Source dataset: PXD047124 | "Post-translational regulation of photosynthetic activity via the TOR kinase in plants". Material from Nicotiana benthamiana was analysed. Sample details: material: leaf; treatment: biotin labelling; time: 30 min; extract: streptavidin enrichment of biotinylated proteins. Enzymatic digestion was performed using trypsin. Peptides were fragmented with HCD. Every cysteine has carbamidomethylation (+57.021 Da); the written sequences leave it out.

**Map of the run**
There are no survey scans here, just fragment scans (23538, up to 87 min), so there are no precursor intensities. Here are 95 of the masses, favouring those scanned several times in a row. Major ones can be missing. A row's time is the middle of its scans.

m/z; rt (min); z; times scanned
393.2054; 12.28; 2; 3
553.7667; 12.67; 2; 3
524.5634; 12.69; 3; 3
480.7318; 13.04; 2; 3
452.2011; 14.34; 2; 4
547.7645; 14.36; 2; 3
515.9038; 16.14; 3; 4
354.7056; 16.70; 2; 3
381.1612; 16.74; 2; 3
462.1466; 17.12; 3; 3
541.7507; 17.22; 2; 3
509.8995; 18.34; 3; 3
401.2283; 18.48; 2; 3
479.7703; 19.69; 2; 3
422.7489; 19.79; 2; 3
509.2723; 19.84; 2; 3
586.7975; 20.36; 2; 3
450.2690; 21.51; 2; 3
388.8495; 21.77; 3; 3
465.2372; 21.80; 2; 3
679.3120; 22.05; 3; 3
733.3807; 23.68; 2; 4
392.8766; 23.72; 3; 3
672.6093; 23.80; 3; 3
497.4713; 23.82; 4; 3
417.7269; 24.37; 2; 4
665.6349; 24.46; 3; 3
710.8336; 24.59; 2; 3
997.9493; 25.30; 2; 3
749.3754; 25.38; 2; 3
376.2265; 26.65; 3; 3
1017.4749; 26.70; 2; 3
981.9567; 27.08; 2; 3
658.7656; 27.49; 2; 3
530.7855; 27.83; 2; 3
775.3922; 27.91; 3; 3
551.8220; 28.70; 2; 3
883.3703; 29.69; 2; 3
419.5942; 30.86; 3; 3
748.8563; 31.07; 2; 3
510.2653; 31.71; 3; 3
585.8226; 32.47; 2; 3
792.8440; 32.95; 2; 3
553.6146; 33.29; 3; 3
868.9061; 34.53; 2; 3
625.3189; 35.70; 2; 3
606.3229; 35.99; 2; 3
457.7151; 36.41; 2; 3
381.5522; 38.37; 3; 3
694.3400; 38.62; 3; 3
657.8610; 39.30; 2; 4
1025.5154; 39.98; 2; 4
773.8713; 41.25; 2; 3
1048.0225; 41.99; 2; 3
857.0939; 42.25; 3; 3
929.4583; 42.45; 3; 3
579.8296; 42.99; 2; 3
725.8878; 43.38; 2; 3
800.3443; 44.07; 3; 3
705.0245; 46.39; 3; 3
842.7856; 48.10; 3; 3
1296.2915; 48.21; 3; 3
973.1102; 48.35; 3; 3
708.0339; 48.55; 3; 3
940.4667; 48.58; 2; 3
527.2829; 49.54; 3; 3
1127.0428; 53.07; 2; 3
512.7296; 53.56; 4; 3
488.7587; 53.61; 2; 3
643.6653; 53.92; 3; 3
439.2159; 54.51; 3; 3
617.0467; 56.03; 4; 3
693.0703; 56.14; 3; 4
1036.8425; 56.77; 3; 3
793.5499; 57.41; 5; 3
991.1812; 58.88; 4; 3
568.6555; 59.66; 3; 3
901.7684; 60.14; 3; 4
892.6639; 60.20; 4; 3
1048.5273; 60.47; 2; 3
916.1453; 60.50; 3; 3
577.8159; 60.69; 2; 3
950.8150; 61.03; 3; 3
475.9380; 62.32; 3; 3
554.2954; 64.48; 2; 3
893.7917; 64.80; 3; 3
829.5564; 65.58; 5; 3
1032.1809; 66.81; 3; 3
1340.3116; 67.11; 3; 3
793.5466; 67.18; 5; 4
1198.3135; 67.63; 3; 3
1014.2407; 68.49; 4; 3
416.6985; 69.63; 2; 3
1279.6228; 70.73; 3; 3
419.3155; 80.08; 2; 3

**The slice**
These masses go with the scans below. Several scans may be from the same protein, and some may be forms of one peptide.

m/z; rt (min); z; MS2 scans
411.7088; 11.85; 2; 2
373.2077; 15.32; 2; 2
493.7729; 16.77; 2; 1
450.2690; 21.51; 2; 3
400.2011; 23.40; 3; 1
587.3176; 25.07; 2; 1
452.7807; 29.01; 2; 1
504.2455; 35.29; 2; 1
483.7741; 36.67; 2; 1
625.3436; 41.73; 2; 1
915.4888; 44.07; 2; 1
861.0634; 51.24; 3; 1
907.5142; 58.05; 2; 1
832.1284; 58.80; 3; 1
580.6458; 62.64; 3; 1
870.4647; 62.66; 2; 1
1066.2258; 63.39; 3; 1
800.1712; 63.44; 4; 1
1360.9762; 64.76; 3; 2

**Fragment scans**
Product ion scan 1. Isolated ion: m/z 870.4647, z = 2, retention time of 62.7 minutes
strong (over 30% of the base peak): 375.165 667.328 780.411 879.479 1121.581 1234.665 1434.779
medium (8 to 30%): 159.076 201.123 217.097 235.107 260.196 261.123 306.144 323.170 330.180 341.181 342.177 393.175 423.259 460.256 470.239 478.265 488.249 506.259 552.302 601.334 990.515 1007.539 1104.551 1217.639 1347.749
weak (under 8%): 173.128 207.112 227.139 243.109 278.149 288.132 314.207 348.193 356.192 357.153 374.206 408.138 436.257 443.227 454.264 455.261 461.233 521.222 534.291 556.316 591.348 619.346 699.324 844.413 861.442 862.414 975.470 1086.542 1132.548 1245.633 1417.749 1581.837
First choice: SAFSLLNQVLDEYLK (almost certain, 99%)
Source protein: VAMP-like protein YKT61 (LOC104218412, A0A1U7VGJ5, Nicotiana sylvestris)
Peaks accounted for: 159.08 b2+; 173.13 int(SL-CO); 201.12 int(SL); 207.11 int(FS-CO); 217.10 int(FS-H2O); 235.11 int(FS); 243.11 int(NQ); 260.20 y2+; 278.15 a3+; 288.13 b3-H2O+; 306.14 b3+; 314.21 int(SLL); 330.18 int(FSL-H2O); 342.18 int(NQV); 348.19 int(FSL); 356.19 int(LNQ); 375.17 b4-H2O+; 393.18 b4+; 408.14 int(DEY); 423.26 y3+; 455.26 int(LNQV); 478.27 a5+; 488.25 b5-H2O+; 506.26 b5+; 521.22 int(LDEY); 534.29 y4-H2O+; 552.30 y4+; 591.35 a6+; 601.33 b6-H2O+; 619.35 b6+; 667.33 y5+; 780.41 y6+; 844.41 b8-NH3+; 861.44 b8+; 879.48 y7+; 990.52 y8-NH3+; 1007.54 y8+; 1104.55 y9-NH3+; 1121.58 y9+; 1217.64 y10-NH3+; 1234.67 y10+; 1347.75 y11+; 1417.75 y12-NH3+; 1434.78 y12+; 1581.84 y13+

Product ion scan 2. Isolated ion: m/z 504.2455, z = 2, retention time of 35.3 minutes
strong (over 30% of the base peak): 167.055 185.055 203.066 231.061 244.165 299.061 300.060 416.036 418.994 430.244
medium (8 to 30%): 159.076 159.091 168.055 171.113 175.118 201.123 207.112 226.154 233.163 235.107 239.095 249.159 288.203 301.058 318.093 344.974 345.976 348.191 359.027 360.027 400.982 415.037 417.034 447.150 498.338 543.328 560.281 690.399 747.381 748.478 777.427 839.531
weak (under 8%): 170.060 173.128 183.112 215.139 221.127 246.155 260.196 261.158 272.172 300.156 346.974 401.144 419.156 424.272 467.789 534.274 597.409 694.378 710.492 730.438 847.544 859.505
First choice: DDSFIWPK (almost certain, 99%)
Source protein: Uncharacterized protein LOC107773903 (LOC107773903, A0AC58TJC0, Nicotiana tabacum)
Peaks accounted for: 159.09 W immonium; 203.07 a2+; 226.15 y2-H2O+; 231.06 b2+; 244.17 y2+; 318.09 b3+; 348.19 int(SFI); 430.24 y3+; 447.15 b4-H2O+; 543.33 y4+; 690.40 y5+; 777.43 y6+

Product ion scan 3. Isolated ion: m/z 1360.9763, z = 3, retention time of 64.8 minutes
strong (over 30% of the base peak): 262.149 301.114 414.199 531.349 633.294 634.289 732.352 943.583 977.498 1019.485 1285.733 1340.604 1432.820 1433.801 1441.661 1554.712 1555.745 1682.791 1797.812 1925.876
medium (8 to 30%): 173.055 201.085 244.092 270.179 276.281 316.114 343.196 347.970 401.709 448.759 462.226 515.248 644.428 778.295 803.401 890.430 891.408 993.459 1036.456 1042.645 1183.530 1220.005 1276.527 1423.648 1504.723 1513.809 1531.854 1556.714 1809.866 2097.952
First choice: AEDFDAEENELLREENEQEEEVFDQVGEILGTLIK selected as M+1 (more likely than not, 70%); AEDFDAEEN(deam)ELLREENEQEEEVFDQVGEILGTLIK (less likely, 10%); AEDFDAEENELLREEN(deam)EQEEEVFDQVGEILGTLIK (less likely, 10%); something unlisted (less likely, 10%)
Source protein: a variant or close relative of Uncharacterized protein LOC107773903 (LOC107773903, A0AC58TJC0, Nicotiana tabacum)
Fragments explained for the leading candidate: 201.09 b2+; 316.11 b3+; 414.20 int(QVGE); 531.35 y5+; 644.43 y6+; 778.30 b7+; 943.58 y9+; 1042.65 y10+; 1285.73 y12+; 1432.82 y13+; 1531.85 y14+

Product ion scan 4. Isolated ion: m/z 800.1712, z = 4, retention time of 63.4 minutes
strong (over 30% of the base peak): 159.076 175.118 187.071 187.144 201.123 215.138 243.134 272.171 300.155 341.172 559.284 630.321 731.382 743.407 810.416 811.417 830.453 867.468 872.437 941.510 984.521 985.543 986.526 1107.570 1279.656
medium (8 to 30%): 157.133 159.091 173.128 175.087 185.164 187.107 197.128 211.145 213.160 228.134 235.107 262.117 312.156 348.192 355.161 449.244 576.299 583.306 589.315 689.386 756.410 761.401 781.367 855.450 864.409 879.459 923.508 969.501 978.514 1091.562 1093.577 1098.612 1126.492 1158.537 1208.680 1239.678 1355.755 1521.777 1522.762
First choice: TLTEALNSGQEVTAQEALELLIELAGTEPR selected as M+1 (highly likely, 85%); something unlisted (less likely, 15%)
Source protein: a variant or close relative of Uncharacterized protein LOC107773903 (LOC107773903, A0AC58TJC0, Nicotiana tabacum)
Peaks accounted for: 175.12 y1+; 187.14 a2+; 197.13 b2-H2O+; 215.14 b2+; 272.17 y2+; 559.28 y5+; 630.32 y6+; 743.41 b7+; 872.44 y8+; 985.54 y9+; 1098.61 y10+

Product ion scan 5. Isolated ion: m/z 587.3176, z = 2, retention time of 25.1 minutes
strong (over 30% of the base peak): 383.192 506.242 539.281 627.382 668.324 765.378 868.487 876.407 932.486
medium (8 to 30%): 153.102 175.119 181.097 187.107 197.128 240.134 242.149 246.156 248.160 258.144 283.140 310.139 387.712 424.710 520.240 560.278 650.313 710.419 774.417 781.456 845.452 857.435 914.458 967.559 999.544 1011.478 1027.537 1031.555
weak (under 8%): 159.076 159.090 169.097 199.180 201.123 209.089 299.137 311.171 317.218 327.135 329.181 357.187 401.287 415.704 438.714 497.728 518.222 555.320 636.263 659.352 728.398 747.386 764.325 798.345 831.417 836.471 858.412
First choice: AAVSAM(ox)PELLR (almost certain, 99%)
Source protein: Uncharacterized protein LOC107773903 (LOC107773903, A0AC58TJC0, Nicotiana tabacum)
Peaks accounted for: 175.12 y1+; 240.13 int(AVS-H2O); 242.15 b3+; 258.14 int(AVS); 311.17 b4-H2O+; 329.18 b4+; 387.71 y6++; 401.29 y3+; 555.32 parent-CH4SO++; 627.38 y5+; 710.42 y6-CH4SO+; 774.42 y6+; 781.46 y7-CH4SO+; 845.45 y7+; 868.49 y8-CH4SO+; 932.49 y8+; 967.56 y9-CH4SO+; 1031.56 y9+

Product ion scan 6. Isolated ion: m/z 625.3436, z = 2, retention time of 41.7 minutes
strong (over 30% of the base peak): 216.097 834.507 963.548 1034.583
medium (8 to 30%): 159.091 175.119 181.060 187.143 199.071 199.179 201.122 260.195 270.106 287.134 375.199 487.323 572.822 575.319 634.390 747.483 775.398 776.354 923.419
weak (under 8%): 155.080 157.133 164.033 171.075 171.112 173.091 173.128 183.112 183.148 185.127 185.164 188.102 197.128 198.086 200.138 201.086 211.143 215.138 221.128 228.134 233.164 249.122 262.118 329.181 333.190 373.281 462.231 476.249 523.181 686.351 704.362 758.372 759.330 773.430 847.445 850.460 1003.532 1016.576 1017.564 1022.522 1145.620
First choice: SQAESIFNLIK (almost certain, 99%)
Source protein: Uncharacterized protein LOC107773903 (LOC107773903, A0AC58TJC0, Nicotiana tabacum)
Peaks accounted for: 173.09 int(AE-CO); 173.13 int(SI-CO); 183.11 int(SI-H2O); 188.10 a2+; 198.09 b2-H2O+; 199.07 b2-NH3+; 200.14 int(NL-CO); 201.09 int(AE); 201.12 int(SI); 216.10 b2+; 228.13 int(NL); 260.20 y2+; 262.12 int(FN); 270.11 b3-NH3+; 287.13 b3+; 373.28 y3+; 375.20 int(IFN); 462.23 int(SIFN); 487.32 y4+; 572.82 y10-H2O++; 634.39 y5+; 834.51 y7+; 963.55 y8+; 1016.58 y9-H2O+; 1017.56 y9-NH3+; 1034.58 y9+; 1145.62 y10-NH3+

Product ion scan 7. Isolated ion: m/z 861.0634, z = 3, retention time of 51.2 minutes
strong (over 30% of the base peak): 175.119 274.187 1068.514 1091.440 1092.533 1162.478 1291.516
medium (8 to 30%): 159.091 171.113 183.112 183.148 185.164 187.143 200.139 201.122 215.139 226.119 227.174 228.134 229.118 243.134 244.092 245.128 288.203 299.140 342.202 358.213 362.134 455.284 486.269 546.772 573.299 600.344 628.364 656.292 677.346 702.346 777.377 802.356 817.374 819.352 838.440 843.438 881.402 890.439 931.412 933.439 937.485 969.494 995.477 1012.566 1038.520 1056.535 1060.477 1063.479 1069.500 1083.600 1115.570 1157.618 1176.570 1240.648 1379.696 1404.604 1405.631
First choice: YYDTYLPFLLEACNDESPDVR selected as M+1 (almost certain, 99%)
Source protein: Uncharacterized protein LOC107773903 (LOC107773903, A0AC58TJC0, Nicotiana tabacum)
Peaks accounted for: 175.12 y1+; 274.19 y2+; 299.14 a2+; 358.21 int(LPF); 486.27 y4+; 573.30 y5+; 702.35 y6+; 817.37 y7+; 819.35 b6+; 881.40 y15++; 931.41 y8+; 1063.48 b8+; 1091.44 y9+; 1162.48 y10+; 1176.57 b9+; 1291.52 y11+; 1404.60 y12+

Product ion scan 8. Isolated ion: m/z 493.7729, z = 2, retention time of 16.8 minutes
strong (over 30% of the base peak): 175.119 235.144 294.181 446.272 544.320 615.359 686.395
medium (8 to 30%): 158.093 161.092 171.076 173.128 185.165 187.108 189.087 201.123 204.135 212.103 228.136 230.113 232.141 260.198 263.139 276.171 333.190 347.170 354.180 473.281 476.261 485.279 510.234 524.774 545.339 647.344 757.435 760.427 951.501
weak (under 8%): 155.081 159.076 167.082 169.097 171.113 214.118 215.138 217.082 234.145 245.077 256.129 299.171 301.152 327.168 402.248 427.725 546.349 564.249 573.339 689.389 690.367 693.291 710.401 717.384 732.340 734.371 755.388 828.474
First choice: GTAAAAAANLR (almost certain, 99%)
Source protein: Protein transport protein Sec61 subunit beta (LOC104222319, A0A1U7WB09, Nicotiana sylvestris)
Peaks accounted for: 158.09 y1-NH3+; 159.08 b2+; 175.12 y1+; 212.10 b3-H2O+; 214.12 int(AAA); 230.11 b3+; 299.17 int(ANL); 301.15 b4+; 354.18 b5-H2O+; 402.25 y3+; 473.28 y4+; 544.32 y5+; 615.36 y6+; 686.40 y7+; 757.44 y8+; 828.47 y9+

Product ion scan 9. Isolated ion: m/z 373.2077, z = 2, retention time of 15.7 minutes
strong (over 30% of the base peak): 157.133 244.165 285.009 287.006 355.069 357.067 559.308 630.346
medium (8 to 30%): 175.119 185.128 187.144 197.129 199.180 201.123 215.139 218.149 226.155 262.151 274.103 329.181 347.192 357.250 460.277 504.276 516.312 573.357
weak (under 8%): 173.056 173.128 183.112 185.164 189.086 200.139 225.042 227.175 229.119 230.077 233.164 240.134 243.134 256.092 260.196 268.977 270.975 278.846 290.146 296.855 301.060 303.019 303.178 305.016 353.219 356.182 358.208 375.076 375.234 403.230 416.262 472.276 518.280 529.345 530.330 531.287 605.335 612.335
First choice: GDLIEAK (more likely than not, 75%); something unlisted (less likely, 25%)
Source protein: Uncharacterized protein LOC107773903 (LOC107773903, A0AC58TJC0, Nicotiana tabacum), if the peptide is right
Peaks accounted for: 173.06 b2+; 200.14 y2-H2O+; 201.12 y2-NH3+; 218.15 y2+; 329.18 y3-H2O+; 347.19 y3+; 460.28 y4+; 573.36 y5+

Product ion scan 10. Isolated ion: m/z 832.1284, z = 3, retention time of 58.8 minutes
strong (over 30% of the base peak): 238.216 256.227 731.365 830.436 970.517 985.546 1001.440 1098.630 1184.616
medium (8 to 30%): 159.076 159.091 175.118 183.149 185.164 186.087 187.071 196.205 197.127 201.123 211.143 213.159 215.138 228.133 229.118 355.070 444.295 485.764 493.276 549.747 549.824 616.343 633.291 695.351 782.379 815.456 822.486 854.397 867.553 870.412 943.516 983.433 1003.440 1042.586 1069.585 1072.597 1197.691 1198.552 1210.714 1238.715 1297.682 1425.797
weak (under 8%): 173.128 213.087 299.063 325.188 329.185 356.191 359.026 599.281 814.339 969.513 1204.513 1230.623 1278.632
First choice: LNIRPDIYIVLDVPDEILIDR (highly likely, 90%)
Source protein: adenylate kinase (LOC104225594, A0A1U7WER3, Nicotiana sylvestris)
Peaks accounted for: 175.12 y1+; 228.13 b2+; 485.76 y8++; 493.28 b8++; 549.82 b9++; 822.49 b7+; 970.52 y8+; 985.55 b8+; 1069.59 y9+; 1098.63 b9+; 1184.62 y10+; 1197.69 b10+; 1297.68 y11+; 1425.80 b12+

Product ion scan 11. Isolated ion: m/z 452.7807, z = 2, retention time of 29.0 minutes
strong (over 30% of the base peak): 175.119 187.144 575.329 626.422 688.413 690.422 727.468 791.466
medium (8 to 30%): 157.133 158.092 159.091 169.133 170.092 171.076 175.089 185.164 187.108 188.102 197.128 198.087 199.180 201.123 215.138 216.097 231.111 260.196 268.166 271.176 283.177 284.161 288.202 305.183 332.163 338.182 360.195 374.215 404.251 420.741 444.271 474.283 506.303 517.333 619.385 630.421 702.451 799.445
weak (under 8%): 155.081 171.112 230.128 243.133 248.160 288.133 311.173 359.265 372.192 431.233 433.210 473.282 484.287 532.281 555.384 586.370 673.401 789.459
First choice: ITALM(ox)VLK (almost certain, 99%)
Source protein: VAMP-like protein YKT61 (LOC104218412, A0A1U7VGJ5, Nicotiana sylvestris)
Peaks accounted for: 187.14 a2+; 197.13 b2-H2O+; 215.14 b2+; 260.20 y2+; 268.17 b3-H2O+; 332.16 int(ALM(ox)); 359.27 y3+; 360.20 int(LM(ox)V); 431.23 int(ALM(ox)V); 433.21 int(TALM(ox)); 444.27 parent-NH3++; 506.30 y4+; 555.38 y5-CH4SO+; 619.39 y5+; 626.42 y6-CH4SO+; 673.40 y6-NH3+; 690.42 y6+; 727.47 y7-CH4SO+; 791.47 y7+
Likely interfering peptide: QFLIVGTK (2+, m/z 453.28): 248.16 y2+; 305.18 y3+; 404.25 y4+; 517.33 y5+; 630.42 y6+

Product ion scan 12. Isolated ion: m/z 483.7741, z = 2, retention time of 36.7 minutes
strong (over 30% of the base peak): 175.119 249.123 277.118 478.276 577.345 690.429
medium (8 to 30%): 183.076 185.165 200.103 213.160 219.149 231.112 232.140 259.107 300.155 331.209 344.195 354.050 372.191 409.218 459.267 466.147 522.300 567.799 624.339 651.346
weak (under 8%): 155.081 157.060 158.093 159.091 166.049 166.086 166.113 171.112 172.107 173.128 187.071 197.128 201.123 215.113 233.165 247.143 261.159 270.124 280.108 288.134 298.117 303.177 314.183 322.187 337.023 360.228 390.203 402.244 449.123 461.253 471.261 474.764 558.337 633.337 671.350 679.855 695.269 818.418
First choice: EFIVFVGR (almost certain, 99%)
Source protein: VAMP-like protein YKT61 (LOC104218412, A0A1U7VGJ5, Nicotiana sylvestris)
Peaks accounted for: 158.09 y1-NH3+; 175.12 y1+; 185.17 int(IV-CO); 213.16 int(IV); 215.11 y2-NH3+; 219.15 int(VF-CO); 232.14 y2+; 233.17 int(FI-CO); 247.14 int(VF); 249.12 a2+; 259.11 b2-H2O+; 261.16 int(FI); 277.12 b2+; 314.18 y3-NH3+; 331.21 y3+; 360.23 int(FIV); 372.19 b3-H2O+; 390.20 b3+; 461.25 y4-NH3+; 471.26 b4-H2O+; 474.76 parent-H2O++; 478.28 y4+; 577.35 y5+; 690.43 y6+

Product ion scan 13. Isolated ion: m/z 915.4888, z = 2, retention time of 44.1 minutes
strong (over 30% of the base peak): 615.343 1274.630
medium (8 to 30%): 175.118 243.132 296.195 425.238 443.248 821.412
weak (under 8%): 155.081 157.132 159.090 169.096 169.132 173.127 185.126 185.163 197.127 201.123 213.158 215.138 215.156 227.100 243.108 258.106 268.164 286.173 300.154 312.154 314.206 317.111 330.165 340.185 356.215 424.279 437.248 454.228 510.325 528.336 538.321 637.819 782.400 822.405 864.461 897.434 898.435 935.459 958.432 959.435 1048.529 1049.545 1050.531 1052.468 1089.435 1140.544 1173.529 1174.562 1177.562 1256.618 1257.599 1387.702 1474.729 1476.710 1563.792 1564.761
First choice: IEISIPELNPATDVYR (almost certain, 99%)
Source protein: adenylate kinase (LOC104225594, A0A1U7WER3, Nicotiana sylvestris)
Peaks accounted for: 169.10 int(PA); 173.13 int(IS-CO); 175.12 y1+; 201.12 int(IS); 215.14 a2+; 227.10 int(PE); 243.13 b2+; 296.20 int(ISI-H2O); 312.15 int(EIS-H2O); 314.21 int(ISI); 330.17 int(EIS); 340.19 int(IPE); 356.22 b3+; 425.24 b4-H2O+; 437.25 y3+; 443.25 b4+; 454.23 int(PELN); 538.32 b5-H2O+; 637.82 y11++; 821.41 y7+; 935.46 y8+; 1048.53 y9+; 1177.56 y10+; 1256.62 y11-H2O+; 1257.60 y11-NH3+; 1274.63 y11+; 1387.70 y12+; 1474.73 y13+

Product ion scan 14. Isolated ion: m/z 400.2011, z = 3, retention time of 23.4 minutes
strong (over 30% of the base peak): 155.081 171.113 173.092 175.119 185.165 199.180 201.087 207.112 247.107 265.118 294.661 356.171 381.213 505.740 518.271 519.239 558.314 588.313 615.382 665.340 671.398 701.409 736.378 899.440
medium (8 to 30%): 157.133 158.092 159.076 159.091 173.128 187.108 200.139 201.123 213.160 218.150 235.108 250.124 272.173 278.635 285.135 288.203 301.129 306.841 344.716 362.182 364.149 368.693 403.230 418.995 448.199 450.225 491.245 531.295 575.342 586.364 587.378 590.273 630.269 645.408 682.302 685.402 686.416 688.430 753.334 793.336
First choice: VAEYAFHYAK (almost certain, 99%)
Source protein: 3-isopropylmalate dehydrogenase, chloroplastic (LOC104234078, A0A1U7XHC8, Nicotiana sylvestris)
Peaks accounted for: 171.11 b2+; 200.14 y2-H2O+; 201.12 y2-NH3+; 218.15 y2+; 356.17 int(AFH); 364.15 int(AEY); 368.69 y6++; 381.21 y3+; 448.20 int(FHY); 450.23 y7++; 505.74 y8-H2O++; 518.27 y4+; 665.34 y5+; 736.38 y6+; 899.44 y7+

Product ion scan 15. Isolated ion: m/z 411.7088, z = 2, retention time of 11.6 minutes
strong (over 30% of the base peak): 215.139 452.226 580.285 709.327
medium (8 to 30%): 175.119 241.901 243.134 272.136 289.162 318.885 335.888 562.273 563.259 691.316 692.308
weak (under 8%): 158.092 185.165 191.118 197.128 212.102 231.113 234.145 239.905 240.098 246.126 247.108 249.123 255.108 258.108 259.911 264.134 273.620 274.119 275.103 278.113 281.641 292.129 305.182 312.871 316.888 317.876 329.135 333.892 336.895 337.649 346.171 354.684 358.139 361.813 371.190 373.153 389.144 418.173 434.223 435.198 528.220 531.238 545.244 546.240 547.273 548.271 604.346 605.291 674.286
First choice: LTFGDNR (more likely than not, 75%); something unlisted (less likely, 25%)
Source protein: Aspartic proteinase CDR1-like (LOC107807100, A0A1S4BD75, Nicotiana tabacum), if the peptide is right
Peaks accounted for: 158.09 y1-NH3+; 175.12 y1+; 197.13 b2-H2O+; 215.14 b2+; 272.14 y2-NH3+; 289.16 y2+; 691.32 y6-H2O+; 709.33 y6+

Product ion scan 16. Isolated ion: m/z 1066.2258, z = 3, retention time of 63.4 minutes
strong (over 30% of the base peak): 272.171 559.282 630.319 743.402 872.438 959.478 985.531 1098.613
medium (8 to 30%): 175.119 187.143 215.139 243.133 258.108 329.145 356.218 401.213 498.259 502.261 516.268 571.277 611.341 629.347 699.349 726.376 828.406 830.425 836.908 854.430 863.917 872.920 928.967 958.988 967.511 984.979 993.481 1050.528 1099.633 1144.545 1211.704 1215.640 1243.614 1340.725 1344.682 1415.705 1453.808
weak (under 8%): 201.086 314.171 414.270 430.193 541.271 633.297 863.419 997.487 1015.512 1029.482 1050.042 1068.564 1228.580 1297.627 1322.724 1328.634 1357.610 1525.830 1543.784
First choice: TLTEALNSGQEVTAQEALELLIELAGTEPR (almost certain, 99%)
Source protein: a variant or close relative of Uncharacterized protein LOC107773903 (LOC107773903, A0AC58TJC0, Nicotiana tabacum)
Peaks accounted for: 175.12 y1+; 187.14 a2+; 201.09 int(EA); 215.14 b2+; 243.13 int(LE); 258.11 int(QE); 272.17 y2+; 314.17 int(EAL); 329.15 int(AQE); 356.22 int(LEL); 401.21 y3+; 430.19 int(TAQE); 498.26 b5-H2O+; 502.26 y4+; 516.27 b5+; 541.27 y5-H2O+; 559.28 y5+; 611.34 b6-H2O+; 629.35 b6+; 630.32 y6+; 726.38 b7-NH3+; 743.40 b7+; 830.43 b8+; 854.43 y8-H2O+; 872.44 y8+; 967.51 y9-H2O+; 985.53 y9+; 997.49 b10-H2O+; 1015.51 b10+; 1098.61 y10+; 1144.55 b11+; 1211.70 y11+; 1243.61 b12+; 1322.72 y12-H2O+; 1340.73 y12+; 1344.68 b13+; 1415.71 b14+; 1453.81 y13+; 1543.78 b15+

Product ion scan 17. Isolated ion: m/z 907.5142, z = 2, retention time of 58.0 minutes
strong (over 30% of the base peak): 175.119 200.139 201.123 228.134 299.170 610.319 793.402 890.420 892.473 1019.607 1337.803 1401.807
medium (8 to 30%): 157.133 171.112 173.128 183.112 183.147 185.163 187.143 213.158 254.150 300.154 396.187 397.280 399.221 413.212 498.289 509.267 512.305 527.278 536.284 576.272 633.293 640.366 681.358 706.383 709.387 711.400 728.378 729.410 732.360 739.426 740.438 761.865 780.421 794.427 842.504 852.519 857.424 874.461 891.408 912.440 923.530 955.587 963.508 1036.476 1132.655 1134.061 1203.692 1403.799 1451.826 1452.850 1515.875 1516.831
First choice: NLANPTALLLSAVTM(ox)LR (almost certain, 99%)
Source protein: 3-isopropylmalate dehydrogenase, chloroplastic (LOC104234078, A0A1U7XHC8, Nicotiana sylvestris)
Peaks accounted for: 175.12 y1+; 200.14 a2+; 228.13 b2+; 299.17 b3+; 396.19 b4-NH3+; 413.21 b4+; 536.28 y4+; 706.38 y6+; 842.50 y8-CH4SO+; 955.59 y9-CH4SO+; 1019.61 y9+; 1132.66 y10+; 1203.69 y11+; 1337.80 y13-CH4SO+; 1401.81 y13+; 1515.88 y14+

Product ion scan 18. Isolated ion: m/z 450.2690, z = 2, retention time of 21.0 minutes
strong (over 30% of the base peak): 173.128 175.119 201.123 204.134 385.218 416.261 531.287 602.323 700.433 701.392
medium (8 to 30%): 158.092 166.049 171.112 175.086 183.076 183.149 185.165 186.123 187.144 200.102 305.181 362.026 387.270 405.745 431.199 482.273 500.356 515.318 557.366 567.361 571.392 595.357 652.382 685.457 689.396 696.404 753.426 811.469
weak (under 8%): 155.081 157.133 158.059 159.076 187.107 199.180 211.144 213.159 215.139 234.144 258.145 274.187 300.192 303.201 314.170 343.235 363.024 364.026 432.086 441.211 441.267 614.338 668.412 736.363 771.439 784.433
First choice: RLDPLTGK (almost certain, 99%)
Source protein: adenylate kinase (LOC104225594, A0A1U7WER3, Nicotiana sylvestris)
Peaks accounted for: 186.12 y2-H2O+; 187.11 y2-NH3+; 201.12 y4-NH3++; 204.13 y2+; 305.18 y3+; 385.22 b3+; 441.27 parent-H2O++; 482.27 b4+; 515.32 y5+; 567.36 a5+; 595.36 b5+; 668.41 a6+; 696.40 b6+; 753.43 b7+

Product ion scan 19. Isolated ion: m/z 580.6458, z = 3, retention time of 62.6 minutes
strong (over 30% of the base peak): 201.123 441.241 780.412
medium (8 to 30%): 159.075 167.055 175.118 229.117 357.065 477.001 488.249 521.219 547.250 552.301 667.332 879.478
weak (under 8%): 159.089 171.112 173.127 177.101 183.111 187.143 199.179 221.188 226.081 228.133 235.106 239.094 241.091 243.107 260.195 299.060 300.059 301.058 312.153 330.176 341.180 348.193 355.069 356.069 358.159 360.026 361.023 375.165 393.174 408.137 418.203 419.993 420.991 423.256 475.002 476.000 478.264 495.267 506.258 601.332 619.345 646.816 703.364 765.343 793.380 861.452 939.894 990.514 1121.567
Same neutral mass as scan 1, in a different charge state and at about the same time. Shared peaks include scan 1's b8+, y2+, y3+, y4+, y5+, y6+, y7+ and y9+.
First choice: SAFSLLNQVLDEYLK (almost certain, 99%)
Source protein: VAMP-like protein YKT61 (LOC104218412, A0A1U7VGJ5, Nicotiana sylvestris)
Peaks accounted for: 159.08 b2+; 260.20 y2+; 348.19 int(FSL); 358.16 int(LDE); 375.17 b4-H2O+; 393.17 b4+; 408.14 int(DEY); 423.26 y3+; 478.26 a5+; 488.25 b5-H2O+; 495.27 y8-H2O++; 506.26 b5+; 521.22 int(LDEY); 552.30 y4+; 601.33 b6-H2O+; 619.35 b6+; 667.33 y5+; 780.41 y6+; 861.45 b8+; 879.48 y7+; 990.51 y8-NH3+; 1121.57 y9+

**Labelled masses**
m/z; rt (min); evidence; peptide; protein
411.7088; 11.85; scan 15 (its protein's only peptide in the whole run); LTFGDNR (uncertain); Aspartic proteinase CDR1-like (A0A1S4BD75), if the peptide is right (rests on one peptide)
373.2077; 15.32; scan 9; GDLIEAK (uncertain); Uncharacterized protein LOC107773903 (A0AC58TJC0), if the peptide is right
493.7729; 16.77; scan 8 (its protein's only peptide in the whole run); GTAAAAAANLR; Protein transport protein Sec61 subunit beta (A0A1U7WB09) (rests on one peptide)
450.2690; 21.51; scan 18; RLDPLTGK; adenylate kinase (A0A1U7WER3)
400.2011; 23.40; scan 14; VAEYAFHYAK; 3-isopropylmalate dehydrogenase, chloroplastic (A0A1U7XHC8)
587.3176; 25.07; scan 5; AAVSAM(ox)PELLR; Uncharacterized protein LOC107773903 (A0AC58TJC0)
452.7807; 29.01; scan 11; ITALM(ox)VLK; VAMP-like protein YKT61 (A0A1U7VGJ5)
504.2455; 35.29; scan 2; DDSFIWPK; Uncharacterized protein LOC107773903 (A0AC58TJC0)
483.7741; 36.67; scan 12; EFIVFVGR; VAMP-like protein YKT61 (A0A1U7VGJ5)
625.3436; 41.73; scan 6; SQAESIFNLIK; Uncharacterized protein LOC107773903 (A0AC58TJC0)
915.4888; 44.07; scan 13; IEISIPELNPATDVYR; adenylate kinase (A0A1U7WER3)
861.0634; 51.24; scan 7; YYDTYLPFLLEACNDESPDVR selected as M+1; Uncharacterized protein LOC107773903 (A0AC58TJC0)
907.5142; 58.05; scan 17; NLANPTALLLSAVTM(ox)LR; 3-isopropylmalate dehydrogenase, chloroplastic (A0A1U7XHC8)
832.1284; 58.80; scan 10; LNIRPDIYIVLDVPDEILIDR; adenylate kinase (A0A1U7WER3)
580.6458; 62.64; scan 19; SAFSLLNQVLDEYLK; VAMP-like protein YKT61 (A0A1U7VGJ5)
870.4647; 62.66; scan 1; SAFSLLNQVLDEYLK; VAMP-like protein YKT61 (A0A1U7VGJ5)
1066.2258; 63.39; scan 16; TLTEALNSGQEVTAQEALELLIELAGTEPR; a variant or close relative of Uncharacterized protein LOC107773903 (A0AC58TJC0)
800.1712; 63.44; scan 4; TLTEALNSGQEVTAQEALELLIELAGTEPR selected as M+1; a variant or close relative of Uncharacterized protein LOC107773903 (A0AC58TJC0)
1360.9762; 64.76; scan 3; AEDFDAEENELLREENEQEEEVFDQVGEILGTLIK selected as M+1 (uncertain); a variant or close relative of Uncharacterized protein LOC107773903 (A0AC58TJC0)

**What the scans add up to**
- Scans 1, 11, 12 and 19: 3 peptides of VAMP-like protein YKT61 (LOC104218412, A0A1U7VGJ5, Nicotiana sylvestris). These scans cover residues 3-10, 40-47 and 90-104 of its 199 residues.
- Scans 2, 3, 4, 5, 6, 7 and 16: 6 peptides of Uncharacterized protein LOC107773903 (LOC107773903, A0AC58TJC0, Nicotiana tabacum) or of its close relatives. Scan 9 may belong here too.
- Scans 10, 13 and 18: 3 peptides of adenylate kinase (LOC104225594, A0A1U7WER3, Nicotiana sylvestris). These scans cover residues 192-212, 217-224 and 368-383 of its 611 residues.
- Scans 14 and 17: 2 peptides of 3-isopropylmalate dehydrogenase, chloroplastic (LOC104234078, A0A1U7XHC8, Nicotiana sylvestris). These scans cover residues 181-190 and 302-318 of its 364 residues.